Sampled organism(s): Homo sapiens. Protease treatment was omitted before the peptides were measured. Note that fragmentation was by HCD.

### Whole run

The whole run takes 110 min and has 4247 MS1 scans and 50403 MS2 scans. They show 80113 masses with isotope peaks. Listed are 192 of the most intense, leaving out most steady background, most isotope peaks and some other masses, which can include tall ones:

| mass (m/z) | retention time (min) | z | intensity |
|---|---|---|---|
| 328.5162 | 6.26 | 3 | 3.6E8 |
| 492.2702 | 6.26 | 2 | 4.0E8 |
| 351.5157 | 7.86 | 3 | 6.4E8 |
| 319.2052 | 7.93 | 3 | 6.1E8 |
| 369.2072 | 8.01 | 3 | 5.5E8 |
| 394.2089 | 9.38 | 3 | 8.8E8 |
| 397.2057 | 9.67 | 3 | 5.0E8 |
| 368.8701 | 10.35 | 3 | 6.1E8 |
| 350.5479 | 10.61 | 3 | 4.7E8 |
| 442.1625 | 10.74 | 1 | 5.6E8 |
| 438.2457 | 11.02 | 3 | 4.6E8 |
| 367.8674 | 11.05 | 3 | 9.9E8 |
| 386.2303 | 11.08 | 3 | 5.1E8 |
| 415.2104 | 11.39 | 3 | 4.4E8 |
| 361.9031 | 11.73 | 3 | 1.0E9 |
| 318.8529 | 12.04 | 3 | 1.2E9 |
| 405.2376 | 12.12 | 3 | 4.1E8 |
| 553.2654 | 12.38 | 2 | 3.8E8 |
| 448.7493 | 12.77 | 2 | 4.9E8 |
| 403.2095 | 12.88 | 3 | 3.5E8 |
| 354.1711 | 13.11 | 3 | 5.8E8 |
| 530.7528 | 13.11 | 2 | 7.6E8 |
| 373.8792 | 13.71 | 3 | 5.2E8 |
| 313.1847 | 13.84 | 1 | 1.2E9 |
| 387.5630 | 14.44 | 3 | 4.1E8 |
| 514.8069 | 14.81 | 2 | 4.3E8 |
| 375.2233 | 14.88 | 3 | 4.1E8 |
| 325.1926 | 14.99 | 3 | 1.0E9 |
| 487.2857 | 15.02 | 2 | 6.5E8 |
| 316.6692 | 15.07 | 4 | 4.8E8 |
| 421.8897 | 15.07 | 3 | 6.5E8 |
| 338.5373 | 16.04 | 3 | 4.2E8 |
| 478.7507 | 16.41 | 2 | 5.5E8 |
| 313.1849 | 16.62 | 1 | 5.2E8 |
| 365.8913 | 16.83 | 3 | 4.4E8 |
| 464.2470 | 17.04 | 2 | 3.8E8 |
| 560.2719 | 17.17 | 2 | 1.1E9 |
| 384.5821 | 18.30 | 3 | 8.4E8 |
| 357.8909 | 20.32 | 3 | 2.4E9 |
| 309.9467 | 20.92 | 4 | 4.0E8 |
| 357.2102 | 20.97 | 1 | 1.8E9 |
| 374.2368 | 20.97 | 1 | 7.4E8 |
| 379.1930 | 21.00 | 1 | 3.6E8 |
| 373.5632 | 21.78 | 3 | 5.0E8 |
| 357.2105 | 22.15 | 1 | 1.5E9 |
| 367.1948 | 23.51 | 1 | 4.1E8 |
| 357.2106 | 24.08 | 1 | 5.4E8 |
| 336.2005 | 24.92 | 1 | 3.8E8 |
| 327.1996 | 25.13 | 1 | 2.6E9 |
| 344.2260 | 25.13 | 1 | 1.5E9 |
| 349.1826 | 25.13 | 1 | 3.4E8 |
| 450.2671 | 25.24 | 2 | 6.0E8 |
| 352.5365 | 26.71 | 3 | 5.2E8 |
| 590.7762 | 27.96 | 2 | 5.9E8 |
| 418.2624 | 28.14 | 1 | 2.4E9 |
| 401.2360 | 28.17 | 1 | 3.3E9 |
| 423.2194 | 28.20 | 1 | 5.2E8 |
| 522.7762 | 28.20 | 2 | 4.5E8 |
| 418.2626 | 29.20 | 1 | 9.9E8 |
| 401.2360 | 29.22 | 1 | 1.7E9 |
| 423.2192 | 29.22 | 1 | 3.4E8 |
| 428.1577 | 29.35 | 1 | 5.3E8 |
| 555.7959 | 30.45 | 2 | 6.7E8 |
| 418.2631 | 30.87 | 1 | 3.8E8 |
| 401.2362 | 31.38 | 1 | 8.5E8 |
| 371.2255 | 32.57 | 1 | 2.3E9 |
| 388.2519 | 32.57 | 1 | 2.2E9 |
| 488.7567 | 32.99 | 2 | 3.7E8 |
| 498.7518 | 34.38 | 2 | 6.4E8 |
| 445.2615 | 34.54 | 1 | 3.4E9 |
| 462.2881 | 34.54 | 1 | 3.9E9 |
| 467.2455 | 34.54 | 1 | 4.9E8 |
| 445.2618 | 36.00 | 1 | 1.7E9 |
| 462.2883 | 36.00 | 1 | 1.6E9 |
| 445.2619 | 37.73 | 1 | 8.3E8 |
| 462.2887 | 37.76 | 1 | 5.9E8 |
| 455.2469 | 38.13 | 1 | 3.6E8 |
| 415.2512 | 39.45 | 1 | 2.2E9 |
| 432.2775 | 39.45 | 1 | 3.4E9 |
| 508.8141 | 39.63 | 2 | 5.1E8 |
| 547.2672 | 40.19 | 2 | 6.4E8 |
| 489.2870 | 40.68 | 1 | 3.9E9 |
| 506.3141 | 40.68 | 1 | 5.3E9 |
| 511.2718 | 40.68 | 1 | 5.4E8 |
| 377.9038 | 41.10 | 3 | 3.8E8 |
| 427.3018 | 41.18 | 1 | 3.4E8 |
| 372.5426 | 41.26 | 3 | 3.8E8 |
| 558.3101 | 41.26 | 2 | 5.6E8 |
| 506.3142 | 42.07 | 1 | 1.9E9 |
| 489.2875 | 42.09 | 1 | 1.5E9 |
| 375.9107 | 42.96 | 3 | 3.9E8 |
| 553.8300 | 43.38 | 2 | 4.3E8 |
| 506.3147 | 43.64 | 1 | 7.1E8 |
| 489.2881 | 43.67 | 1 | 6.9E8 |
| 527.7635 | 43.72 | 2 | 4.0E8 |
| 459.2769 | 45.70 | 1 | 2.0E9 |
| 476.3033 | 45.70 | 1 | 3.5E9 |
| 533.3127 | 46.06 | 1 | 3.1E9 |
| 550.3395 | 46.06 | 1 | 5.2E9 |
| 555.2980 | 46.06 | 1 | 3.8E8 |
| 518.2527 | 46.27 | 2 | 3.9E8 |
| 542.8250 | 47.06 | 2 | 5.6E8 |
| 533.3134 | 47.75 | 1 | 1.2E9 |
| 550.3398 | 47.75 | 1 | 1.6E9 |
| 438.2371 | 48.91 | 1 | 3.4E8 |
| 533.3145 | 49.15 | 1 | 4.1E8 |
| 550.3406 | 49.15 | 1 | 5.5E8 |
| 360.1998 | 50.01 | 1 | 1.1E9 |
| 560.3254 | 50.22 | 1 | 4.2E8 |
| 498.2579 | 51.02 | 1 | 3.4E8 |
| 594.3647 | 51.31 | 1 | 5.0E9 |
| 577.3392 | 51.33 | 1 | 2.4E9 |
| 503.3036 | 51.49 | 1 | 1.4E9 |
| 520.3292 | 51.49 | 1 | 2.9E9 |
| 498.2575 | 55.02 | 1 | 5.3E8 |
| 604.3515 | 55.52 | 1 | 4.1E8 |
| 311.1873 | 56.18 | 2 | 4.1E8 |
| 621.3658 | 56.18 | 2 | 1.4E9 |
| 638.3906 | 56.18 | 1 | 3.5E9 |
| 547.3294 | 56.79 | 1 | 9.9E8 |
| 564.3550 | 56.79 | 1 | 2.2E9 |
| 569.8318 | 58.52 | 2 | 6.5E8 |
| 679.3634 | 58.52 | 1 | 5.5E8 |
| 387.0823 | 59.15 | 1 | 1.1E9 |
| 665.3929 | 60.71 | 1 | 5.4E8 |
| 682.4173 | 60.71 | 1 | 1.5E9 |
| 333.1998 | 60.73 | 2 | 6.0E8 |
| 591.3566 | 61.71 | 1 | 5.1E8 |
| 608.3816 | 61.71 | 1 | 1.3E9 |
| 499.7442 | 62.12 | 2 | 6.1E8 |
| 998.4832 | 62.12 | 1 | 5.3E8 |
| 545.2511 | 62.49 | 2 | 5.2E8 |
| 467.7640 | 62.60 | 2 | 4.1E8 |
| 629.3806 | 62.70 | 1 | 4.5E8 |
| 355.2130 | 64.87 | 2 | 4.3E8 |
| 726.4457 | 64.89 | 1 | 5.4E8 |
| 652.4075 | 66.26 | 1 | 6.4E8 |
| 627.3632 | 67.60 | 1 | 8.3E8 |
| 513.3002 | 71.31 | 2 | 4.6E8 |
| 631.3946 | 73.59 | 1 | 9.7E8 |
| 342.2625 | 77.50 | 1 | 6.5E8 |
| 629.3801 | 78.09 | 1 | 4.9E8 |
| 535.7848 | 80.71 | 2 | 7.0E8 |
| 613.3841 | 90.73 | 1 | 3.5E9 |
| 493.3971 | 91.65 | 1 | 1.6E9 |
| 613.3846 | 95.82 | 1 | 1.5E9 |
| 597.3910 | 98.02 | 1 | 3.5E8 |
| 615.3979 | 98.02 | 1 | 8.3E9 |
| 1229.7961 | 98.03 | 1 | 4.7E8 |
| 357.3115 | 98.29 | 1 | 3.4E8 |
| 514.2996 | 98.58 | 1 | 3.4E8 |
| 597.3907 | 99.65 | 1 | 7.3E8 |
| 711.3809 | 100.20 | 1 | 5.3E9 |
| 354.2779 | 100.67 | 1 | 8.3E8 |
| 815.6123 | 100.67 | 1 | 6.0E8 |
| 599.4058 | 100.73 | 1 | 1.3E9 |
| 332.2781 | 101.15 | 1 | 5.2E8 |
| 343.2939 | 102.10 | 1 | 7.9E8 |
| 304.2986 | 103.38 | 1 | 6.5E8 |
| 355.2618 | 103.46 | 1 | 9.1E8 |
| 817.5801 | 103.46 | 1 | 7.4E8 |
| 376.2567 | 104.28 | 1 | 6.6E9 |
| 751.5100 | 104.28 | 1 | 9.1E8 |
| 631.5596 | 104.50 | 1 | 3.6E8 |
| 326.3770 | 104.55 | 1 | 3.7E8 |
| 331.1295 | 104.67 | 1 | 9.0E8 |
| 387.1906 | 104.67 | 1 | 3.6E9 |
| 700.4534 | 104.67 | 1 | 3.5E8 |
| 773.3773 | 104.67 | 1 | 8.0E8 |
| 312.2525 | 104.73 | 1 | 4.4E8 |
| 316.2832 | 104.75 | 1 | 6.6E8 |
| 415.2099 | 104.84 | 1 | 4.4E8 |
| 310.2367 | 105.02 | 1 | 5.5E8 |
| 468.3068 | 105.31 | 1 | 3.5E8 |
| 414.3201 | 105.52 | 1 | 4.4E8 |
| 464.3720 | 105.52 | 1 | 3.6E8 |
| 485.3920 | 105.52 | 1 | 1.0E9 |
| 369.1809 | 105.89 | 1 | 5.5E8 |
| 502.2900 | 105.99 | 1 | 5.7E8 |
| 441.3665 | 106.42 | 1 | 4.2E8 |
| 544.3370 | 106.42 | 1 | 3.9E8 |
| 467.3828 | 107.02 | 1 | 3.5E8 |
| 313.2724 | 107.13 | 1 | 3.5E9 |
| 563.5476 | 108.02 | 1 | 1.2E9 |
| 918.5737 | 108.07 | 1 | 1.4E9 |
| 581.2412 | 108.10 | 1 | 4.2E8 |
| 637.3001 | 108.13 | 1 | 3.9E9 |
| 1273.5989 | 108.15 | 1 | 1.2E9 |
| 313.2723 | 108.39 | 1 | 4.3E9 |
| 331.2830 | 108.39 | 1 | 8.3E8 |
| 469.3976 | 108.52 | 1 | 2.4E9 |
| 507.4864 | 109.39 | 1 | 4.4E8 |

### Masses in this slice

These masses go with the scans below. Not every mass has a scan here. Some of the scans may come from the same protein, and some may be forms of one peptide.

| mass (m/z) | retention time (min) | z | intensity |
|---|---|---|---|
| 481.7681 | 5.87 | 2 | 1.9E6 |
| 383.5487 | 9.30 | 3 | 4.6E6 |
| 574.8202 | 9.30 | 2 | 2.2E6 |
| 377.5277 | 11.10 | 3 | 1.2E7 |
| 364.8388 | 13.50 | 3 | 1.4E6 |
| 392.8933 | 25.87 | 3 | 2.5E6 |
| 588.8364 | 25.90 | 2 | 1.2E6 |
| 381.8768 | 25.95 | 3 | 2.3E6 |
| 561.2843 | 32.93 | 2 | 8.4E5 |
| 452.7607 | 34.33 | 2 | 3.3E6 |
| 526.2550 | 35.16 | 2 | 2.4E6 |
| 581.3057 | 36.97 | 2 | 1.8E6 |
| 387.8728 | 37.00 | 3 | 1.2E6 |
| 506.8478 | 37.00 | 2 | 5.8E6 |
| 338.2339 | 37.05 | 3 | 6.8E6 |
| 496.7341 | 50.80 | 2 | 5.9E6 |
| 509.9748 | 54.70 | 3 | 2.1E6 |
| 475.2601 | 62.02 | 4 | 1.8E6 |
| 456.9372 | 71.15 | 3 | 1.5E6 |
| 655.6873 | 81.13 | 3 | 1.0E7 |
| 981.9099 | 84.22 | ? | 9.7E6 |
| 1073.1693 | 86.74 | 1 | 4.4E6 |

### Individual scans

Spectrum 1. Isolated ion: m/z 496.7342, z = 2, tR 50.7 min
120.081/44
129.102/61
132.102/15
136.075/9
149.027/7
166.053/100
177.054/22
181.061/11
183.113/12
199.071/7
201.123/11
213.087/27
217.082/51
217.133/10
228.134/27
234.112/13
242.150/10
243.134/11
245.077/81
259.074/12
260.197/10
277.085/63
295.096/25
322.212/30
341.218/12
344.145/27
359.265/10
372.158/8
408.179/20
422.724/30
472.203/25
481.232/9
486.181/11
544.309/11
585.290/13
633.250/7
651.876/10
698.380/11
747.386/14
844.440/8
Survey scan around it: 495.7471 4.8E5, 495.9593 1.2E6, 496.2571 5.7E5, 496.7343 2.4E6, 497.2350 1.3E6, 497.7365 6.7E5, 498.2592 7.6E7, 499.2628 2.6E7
Putative IDs:
1. DEVQILEM[Oxidation] [secure]
Source protein: Guanine nucleotide-binding protein subunit beta-like protein 1 (GNB1L, Q9BYB4)
Peak identities:
166.053: y1
295.096: y2
408.179: y3
245.077: b2
344.145: b3
472.203: b4
585.290: b5
277.085: y2-H2O
217.082: a2
228.134: VQ internal
242.150: QI internal
243.134: LE internal
341.218: VQI internal
Looks chimeric with: FPGSEDVKL, charge 2, m/z 496.26; its peaks: y1 132.102, y2 260.197, y3 359.265, b6 633.250, y7 747.386, y8 844.440

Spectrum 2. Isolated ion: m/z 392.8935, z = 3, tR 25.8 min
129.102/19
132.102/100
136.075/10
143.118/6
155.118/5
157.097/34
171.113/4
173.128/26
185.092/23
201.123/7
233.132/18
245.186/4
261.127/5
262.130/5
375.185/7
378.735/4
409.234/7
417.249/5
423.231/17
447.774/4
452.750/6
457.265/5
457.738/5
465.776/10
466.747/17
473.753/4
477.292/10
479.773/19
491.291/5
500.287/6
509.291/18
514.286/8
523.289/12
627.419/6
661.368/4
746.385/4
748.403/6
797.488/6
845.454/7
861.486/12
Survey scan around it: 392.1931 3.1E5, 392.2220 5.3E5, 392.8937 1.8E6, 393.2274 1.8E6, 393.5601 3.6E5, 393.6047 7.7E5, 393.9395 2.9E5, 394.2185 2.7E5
Putative IDs:
1. SPSM[Oxidation]KKAVSLI [secure]
Source protein: COMM domain-containing protein 10 (COMMD10, Q9Y6G5)
Peak identities:
132.102: y1
245.186: y2
185.092: b2
746.385: b7
845.454: b8
423.231: b8^2
466.747: b9^2
523.289: b10^2
457.738: b9-H2O^2
514.286: b10-H2O^2
157.097: a2
143.118: AV-CO internal
171.113: AV internal
173.128: SL-CO internal
201.123: SL internal

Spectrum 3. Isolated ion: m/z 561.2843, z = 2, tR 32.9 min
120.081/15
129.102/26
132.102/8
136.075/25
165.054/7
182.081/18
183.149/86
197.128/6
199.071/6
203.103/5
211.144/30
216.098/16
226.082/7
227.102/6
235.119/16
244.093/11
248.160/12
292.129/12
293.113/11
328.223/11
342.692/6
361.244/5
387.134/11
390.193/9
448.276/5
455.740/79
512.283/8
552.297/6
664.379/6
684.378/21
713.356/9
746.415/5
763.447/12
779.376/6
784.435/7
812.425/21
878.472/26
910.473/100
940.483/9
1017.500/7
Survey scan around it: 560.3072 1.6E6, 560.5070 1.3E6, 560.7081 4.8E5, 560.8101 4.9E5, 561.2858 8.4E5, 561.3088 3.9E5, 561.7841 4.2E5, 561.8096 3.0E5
Putative IDs:
1. NEDVRVVQY [secure]
Source protein: Guanine nucleotide exchange protein SMCR8 (SMCR8, Q8TEV9)
Peak identities:
182.081: y1
664.379: y5
763.447: y6
878.472: y7
244.093: b2
713.356: b6
812.425: b7
940.483: b8
292.129: y2-H2O
293.113: y2-NH3
746.415: y6-NH3
226.082: b2-H2O
216.098: a2
784.435: a7
136.075: Y immonium

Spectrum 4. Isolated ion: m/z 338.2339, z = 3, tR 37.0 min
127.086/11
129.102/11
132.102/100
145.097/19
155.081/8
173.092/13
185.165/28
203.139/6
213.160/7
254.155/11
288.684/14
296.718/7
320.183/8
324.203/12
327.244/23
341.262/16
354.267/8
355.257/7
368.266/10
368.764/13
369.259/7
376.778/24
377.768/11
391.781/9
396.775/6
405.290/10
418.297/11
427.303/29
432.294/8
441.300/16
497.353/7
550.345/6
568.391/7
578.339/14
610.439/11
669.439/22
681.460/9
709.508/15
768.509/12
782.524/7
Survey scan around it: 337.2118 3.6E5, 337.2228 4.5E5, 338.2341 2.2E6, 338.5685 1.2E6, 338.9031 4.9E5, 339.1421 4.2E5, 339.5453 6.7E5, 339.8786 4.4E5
Putative IDs:
1. IVRKLVTAL [secure]
Source protein: Guanine nucleotide exchange protein SMCR8 (SMCR8, Q8TEV9)
Peak identities:
132.102: y1
203.139: y2
213.160: b2
369.259: b3
497.353: b4
610.439: b5
709.508: b6
355.257: b6^2
441.300: b8^2
782.524: y7-H2O
296.718: b5-H2O^2
396.775: b7-H2O^2
432.294: b8-H2O^2
185.165: a2
341.262: a3
145.097: TA-CO internal
155.081: TA-H2O internal
173.092: TA internal

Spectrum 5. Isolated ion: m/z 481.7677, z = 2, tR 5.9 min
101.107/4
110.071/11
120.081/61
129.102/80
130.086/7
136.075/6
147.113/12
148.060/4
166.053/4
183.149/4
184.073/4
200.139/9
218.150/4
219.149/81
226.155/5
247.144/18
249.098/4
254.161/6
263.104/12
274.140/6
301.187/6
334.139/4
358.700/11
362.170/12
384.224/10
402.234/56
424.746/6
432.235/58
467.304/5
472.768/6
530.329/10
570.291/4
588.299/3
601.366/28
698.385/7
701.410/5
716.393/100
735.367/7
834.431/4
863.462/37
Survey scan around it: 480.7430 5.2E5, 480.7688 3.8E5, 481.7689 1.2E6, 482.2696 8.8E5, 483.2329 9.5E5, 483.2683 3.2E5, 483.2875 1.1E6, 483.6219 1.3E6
Putative IDs:
1. VFDAKPSAK [secure]
Source protein: Heterogeneous nuclear ribonucleoprotein L-like (HNRNPLL, Q8WVV9)
Peak identities:
147.113: y1
218.150: y2
402.234: y4
530.329: y5
601.366: y6
301.187: y6^2
716.393: y7
358.700: y7^2
863.462: y8
432.235: y8^2
247.144: b2
362.170: b3
129.102: y1-H2O
130.086: y1-NH3
200.139: y2-H2O
384.224: y4-H2O
698.385: y7-H2O
219.149: a2
472.768: parent-H2O^2
226.155: KP internal
263.104: FD internal
334.139: FDA internal
101.107: K immonium
120.081: F immonium

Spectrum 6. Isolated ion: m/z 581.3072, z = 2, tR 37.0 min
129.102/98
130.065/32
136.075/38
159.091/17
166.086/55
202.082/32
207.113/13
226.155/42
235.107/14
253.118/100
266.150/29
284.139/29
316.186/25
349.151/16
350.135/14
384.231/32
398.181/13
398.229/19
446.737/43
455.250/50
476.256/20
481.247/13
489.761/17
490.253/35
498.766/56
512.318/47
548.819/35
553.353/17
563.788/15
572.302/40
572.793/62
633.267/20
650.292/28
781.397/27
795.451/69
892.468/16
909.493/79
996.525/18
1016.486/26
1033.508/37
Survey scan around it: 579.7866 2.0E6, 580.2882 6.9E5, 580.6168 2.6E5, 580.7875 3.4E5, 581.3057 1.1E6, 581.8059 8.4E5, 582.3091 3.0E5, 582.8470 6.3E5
Putative IDs:
1. KPKSAPWNSF [secure]
Source protein: Survival motor neuron protein (SMN1, Q16637)
Peak identities:
166.086: y1
253.118: y2
650.292: y5
1033.508: y9
226.155: b2
512.318: b5
795.451: b7
398.229: b7^2
909.493: b8
455.250: b8^2
996.525: b9
498.766: b9^2
235.107: y2-H2O
349.151: y3-H2O
350.135: y3-NH3
633.267: y5-NH3
1016.486: y9-NH3
892.468: b8-NH3
446.737: b8-NH3^2
489.761: b9-H2O^2
490.253: b9-NH3^2
572.302: parent-H2O^2
572.793: parent-NH3^2
202.082: NS internal
284.139: PW internal
398.181: PWN internal
159.091: W immonium

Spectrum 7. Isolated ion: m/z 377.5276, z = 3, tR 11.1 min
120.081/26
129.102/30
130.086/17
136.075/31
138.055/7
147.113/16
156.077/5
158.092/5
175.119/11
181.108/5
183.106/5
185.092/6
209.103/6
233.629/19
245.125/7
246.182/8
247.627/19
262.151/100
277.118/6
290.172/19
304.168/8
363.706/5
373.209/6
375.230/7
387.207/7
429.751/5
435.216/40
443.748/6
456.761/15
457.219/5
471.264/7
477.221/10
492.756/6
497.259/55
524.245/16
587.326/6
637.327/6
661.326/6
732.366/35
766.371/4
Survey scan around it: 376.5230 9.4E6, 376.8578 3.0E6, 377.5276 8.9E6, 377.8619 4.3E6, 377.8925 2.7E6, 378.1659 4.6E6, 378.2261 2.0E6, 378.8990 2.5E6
Putative IDs:
1. HAREIFDSR [secure]
Source protein: Alpha-enolase (ENO1, P06733)
Peak identities:
175.119: y1
262.151: y2
524.245: y4
637.327: y5
766.371: y6
497.259: y8^2
209.103: b2
183.106: b3^2
247.627: b4^2
304.168: b5^2
435.216: b7^2
158.092: y1-NH3
245.125: y2-NH3
477.221: b4-NH3
181.108: a2
120.081: F immonium

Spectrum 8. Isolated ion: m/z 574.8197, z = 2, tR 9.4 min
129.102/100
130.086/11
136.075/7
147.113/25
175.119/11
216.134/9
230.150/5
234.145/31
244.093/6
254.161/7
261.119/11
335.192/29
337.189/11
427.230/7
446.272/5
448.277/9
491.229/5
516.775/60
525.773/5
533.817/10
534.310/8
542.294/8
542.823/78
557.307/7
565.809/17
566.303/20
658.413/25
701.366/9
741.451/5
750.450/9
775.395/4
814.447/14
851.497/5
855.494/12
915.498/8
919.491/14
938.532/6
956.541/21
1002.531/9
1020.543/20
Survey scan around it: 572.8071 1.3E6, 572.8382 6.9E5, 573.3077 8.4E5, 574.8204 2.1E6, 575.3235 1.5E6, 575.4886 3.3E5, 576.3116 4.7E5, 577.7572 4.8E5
Putative IDs:
1. KTNM[Oxidation]PIITSK [secure]
Source protein: tRNA-splicing endonuclease subunit Sen2 (TSEN2, Q8NCE0)
Peak identities:
147.113: y1
234.145: y2
335.192: y3
448.277: y4
658.413: y6
919.491: y8
1020.543: y9
230.150: b2
491.229: b4
701.366: b6
814.447: b7
915.498: b8
1002.531: b9
129.102: y1-H2O
130.086: y1-NH3
216.134: y2-H2O
741.451: y7-CH4SO
855.494: y8-CH4SO
956.541: y9-CH4SO
427.230: b4-CH4SO
750.450: b7-CH4SO
851.497: b8-CH4SO
938.532: b9-CH4SO
542.823: parent-CH4SO^2
565.809: parent-H2O^2
566.303: parent-NH3^2

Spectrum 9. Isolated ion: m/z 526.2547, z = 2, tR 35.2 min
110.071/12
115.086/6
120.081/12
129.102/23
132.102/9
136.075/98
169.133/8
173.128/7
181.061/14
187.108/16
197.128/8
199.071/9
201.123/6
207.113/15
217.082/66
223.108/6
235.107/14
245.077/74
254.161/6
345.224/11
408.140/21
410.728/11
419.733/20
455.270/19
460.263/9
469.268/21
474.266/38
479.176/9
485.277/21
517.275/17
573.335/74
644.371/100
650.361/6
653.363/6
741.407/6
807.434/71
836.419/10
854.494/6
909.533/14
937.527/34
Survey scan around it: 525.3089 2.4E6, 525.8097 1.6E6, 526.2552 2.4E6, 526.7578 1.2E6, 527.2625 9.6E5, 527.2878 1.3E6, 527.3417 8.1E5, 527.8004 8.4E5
Putative IDs:
1. DEYAVERAV [secure]
Source protein: Heterogeneous nuclear ribonucleoprotein L-like (HNRNPLL, Q8WVV9)
Peak identities:
345.224: y3
474.266: y4
573.335: y5
644.371: y6
807.434: y7
245.077: b2
408.140: b3
479.176: b4
217.082: a2
207.113: YA-CO internal
235.107: YA internal
136.075: Y immonium

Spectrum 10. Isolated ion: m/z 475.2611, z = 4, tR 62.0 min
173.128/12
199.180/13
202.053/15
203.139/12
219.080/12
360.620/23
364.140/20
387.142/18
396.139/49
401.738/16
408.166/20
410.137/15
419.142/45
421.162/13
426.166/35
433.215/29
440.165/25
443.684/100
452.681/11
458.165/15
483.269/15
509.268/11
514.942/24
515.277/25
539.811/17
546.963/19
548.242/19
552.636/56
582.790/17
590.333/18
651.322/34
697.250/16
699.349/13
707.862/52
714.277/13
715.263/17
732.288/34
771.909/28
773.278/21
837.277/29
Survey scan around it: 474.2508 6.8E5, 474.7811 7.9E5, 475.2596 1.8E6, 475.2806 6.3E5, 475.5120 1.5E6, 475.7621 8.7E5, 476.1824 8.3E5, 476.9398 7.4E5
Putative IDs:
1. [Acetyl]-SILKIHAREIFDSRGN [secure]
Source protein: Alpha-enolase (ENO1, P06733)
Peak identities:
433.215: y4
548.242: y5
582.790: y10^2
651.322: y11^2
707.862: y12^2
771.909: y13^2
514.942: y13^3
552.636: y14^3
590.333: y15^3
699.349: y12-NH3^2
515.277: y13^3+i

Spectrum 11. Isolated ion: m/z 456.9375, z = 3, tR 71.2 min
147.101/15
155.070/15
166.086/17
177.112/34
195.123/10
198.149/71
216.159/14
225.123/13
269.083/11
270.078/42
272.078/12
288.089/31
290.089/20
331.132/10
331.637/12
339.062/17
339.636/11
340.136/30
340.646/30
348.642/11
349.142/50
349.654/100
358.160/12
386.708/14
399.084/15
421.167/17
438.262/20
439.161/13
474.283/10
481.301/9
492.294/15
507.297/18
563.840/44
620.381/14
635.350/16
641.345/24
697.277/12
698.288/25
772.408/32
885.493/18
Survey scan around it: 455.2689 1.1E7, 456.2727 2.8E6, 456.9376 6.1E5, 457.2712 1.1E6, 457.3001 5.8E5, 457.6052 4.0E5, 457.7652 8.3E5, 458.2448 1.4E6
Putative IDs:
1. [Acetyl]-SILKIHAREIF [secure]
Source protein: Alpha-enolase (ENO1, P06733)
Peak identities:
166.086: y1
635.350: y5
772.408: y6
386.708: y6^2
885.493: y7
507.297: y8^2
563.840: y9^2
620.381: y10^2
481.301: b8^2
225.123: b2-H2O

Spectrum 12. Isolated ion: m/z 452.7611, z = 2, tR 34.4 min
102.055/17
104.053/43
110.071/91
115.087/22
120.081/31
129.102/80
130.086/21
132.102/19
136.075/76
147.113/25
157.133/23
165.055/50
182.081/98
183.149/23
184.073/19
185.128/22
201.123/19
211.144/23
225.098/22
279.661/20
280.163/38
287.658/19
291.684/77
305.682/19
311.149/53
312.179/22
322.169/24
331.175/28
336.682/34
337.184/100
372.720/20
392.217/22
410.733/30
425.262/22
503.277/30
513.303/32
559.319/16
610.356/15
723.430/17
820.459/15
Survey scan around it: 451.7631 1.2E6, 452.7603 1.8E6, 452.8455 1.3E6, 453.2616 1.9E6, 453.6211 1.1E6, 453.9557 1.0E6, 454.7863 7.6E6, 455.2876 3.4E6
Putative IDs:
1. VEKGVPLY [probable]
Source protein: Alpha-enolase (ENO1, P06733)
Peak identities:
182.081: y1
392.217: y3
513.303: b5
610.356: b6
305.682: b6^2
201.123: a2
102.055: E immonium
136.075: Y immonium

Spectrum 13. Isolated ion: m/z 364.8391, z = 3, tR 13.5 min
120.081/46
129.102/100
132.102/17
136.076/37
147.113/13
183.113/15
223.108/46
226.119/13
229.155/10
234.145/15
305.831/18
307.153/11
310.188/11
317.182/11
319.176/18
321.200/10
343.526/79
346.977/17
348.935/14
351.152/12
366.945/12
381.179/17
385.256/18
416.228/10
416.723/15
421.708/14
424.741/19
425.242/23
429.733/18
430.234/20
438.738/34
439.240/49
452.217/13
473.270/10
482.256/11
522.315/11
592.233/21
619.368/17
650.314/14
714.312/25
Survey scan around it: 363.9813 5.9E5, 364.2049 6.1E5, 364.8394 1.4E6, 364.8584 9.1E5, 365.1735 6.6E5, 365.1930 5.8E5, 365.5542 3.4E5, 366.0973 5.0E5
Putative IDs:
1. SYKDFAM[Oxidation]SK [secure]
Source protein: Heterogeneous nuclear ribonucleoprotein L-like (HNRNPLL, Q8WVV9)
Peak identities:
147.113: y1
234.145: y2
381.179: y3
452.217: y4
714.312: y6
421.708: y7^2
129.102: y1-H2O
317.182: y3-CH4SO
650.314: y6-CH4SO
223.108: a2
120.081: F immonium
136.076: Y immonium

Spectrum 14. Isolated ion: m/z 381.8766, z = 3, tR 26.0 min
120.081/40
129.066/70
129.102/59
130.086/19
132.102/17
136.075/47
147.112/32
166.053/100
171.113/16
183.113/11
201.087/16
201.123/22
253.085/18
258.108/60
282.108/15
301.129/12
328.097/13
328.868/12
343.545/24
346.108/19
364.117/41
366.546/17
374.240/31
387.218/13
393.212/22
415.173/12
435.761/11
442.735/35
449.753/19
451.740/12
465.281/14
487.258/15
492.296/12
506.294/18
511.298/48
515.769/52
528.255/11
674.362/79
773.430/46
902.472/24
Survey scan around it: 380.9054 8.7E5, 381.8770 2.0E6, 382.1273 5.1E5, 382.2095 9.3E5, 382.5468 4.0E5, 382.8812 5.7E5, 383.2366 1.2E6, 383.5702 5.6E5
Putative IDs:
1. IGAEVYHNLK [secure]
Source protein: Alpha-enolase (ENO1, P06733)
Peak identities:
147.112: y1
374.240: y3
511.298: y4
674.362: y5
773.430: y6
387.218: y6^2
902.472: y7
451.740: y7^2
487.258: y8^2
515.769: y9^2
171.113: b2
129.102: y1-H2O
130.086: y1-NH3
442.735: y7-H2O^2
129.066: GA internal
201.087: AE internal
258.108: GAE internal
301.129: YH internal
415.173: YHN internal
528.255: YHNL internal
136.075: Y immonium

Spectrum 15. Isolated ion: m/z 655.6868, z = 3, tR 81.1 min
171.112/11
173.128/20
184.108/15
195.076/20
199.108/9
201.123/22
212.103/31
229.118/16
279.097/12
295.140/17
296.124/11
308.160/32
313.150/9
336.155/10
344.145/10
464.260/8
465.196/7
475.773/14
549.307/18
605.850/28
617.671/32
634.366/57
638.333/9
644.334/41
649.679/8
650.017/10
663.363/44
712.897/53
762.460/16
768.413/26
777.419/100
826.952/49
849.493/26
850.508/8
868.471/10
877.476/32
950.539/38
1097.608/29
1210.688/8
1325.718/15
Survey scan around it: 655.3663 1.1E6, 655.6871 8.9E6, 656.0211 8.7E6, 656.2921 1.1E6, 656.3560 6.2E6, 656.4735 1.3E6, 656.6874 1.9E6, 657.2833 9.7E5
Putative IDs:
1. NPTVEVDLFTSKGLFRAA [secure]
Source protein: Alpha-enolase (ENO1, P06733)
Peak identities:
464.260: y4
634.366: y6
762.460: y7
849.493: y8
950.539: y9
475.773: y9^2
1097.608: y10
549.307: y10^2
1210.688: y11
605.850: y11^2
1325.718: y12
663.363: y12^2
712.897: y13^2
777.419: y14^2
826.952: y15^2
877.476: y16^2
617.671: y17^3
212.103: b2
313.150: b3
768.413: y14-H2O^2
868.471: y16-H2O^2
195.076: b2-NH3
295.140: b3-H2O
296.124: b3-NH3
184.108: a2
649.679: parent-H2O^3
171.112: GL internal
173.128: TV-CO internal
199.108: PT internal
201.123: TV internal
229.118: VE internal
336.155: FTS internal
344.145: EVD internal
650.017: parent-H2O^3+i

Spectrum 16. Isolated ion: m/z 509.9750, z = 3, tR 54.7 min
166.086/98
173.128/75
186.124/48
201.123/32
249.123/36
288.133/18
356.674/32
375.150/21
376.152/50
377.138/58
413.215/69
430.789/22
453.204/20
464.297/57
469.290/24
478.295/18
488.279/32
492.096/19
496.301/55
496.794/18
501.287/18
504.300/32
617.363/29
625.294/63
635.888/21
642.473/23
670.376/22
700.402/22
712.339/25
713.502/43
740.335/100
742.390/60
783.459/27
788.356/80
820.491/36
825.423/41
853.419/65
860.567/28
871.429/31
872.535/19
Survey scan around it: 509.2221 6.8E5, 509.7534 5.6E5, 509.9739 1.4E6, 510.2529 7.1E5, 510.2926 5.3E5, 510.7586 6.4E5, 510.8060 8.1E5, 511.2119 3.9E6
Putative IDs:
1. KEGLELLKTAIGKAG [probable]
Source protein: Alpha-enolase (ENO1, P06733)
Peak identities:
617.363: y7
635.888: y13^2
670.376: b6
783.459: b7
504.300: parent-NH3^3

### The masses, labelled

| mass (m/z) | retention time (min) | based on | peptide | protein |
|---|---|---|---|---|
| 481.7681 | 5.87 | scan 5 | VFDAKPSAK | HNRNPLL |
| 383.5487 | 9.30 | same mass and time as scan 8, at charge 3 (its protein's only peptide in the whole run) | KTNM[Oxidation]PIITSK | TSEN2 (rests on one peptide) |
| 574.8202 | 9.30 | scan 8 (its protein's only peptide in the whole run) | KTNM[Oxidation]PIITSK | TSEN2 (rests on one peptide) |
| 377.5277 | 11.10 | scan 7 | HAREIFDSR | ENO1 |
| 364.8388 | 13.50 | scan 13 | SYKDFAM[Oxidation]SK | HNRNPLL |
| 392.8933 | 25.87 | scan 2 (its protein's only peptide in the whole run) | SPSM[Oxidation]KKAVSLI | COMMD10 (rests on one peptide) |
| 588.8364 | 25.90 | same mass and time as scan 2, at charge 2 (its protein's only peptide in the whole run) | SPSM[Oxidation]KKAVSLI | COMMD10 (rests on one peptide) |
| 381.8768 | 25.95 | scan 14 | IGAEVYHNLK | ENO1 |
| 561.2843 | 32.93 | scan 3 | NEDVRVVQY | SMCR8 |
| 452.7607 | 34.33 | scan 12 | VEKGVPLY | ENO1 |
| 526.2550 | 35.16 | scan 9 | DEYAVERAV | HNRNPLL |
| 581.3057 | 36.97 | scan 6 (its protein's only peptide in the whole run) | KPKSAPWNSF | SMN1 (rests on one peptide) |
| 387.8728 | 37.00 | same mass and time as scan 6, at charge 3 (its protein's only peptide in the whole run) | KPKSAPWNSF | SMN1 (rests on one peptide) |
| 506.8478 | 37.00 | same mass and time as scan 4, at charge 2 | IVRKLVTAL | SMCR8 |
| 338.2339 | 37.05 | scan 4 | IVRKLVTAL | SMCR8 |
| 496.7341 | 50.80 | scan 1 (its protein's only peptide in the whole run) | DEVQILEM[Oxidation] | GNB1L (rests on one peptide) |
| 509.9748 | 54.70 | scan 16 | KEGLELLKTAIGKAG | ENO1 |
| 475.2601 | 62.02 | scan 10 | [Acetyl]-SILKIHAREIFDSRGN | ENO1 |
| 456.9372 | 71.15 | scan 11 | [Acetyl]-SILKIHAREIF | ENO1 |
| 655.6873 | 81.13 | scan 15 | NPTVEVDLFTSKGLFRAA | ENO1 |
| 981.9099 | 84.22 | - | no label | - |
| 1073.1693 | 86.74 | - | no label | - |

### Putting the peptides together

- Scans 3 and 4: 2 peptides of Guanine nucleotide exchange protein SMCR8 (SMCR8, Q8TEV9). These scans cover residues 742-750 and 896-904 of its 937 residues.
- Scans 5, 9 and 13: 3 peptides of Heterogeneous nuclear ribonucleoprotein L-like (HNRNPLL, Q8WVV9). These scans cover residues 381-389, 426-434 and 487-495 of its 542 residues.
- Scans 7, 10, 11, 12, 14, 15 and 16: 7 peptides of Alpha-enolase (ENO1, P06733). These scans cover residues 2-34, 124-131, 184-193 and 221-235 of its 434 residues.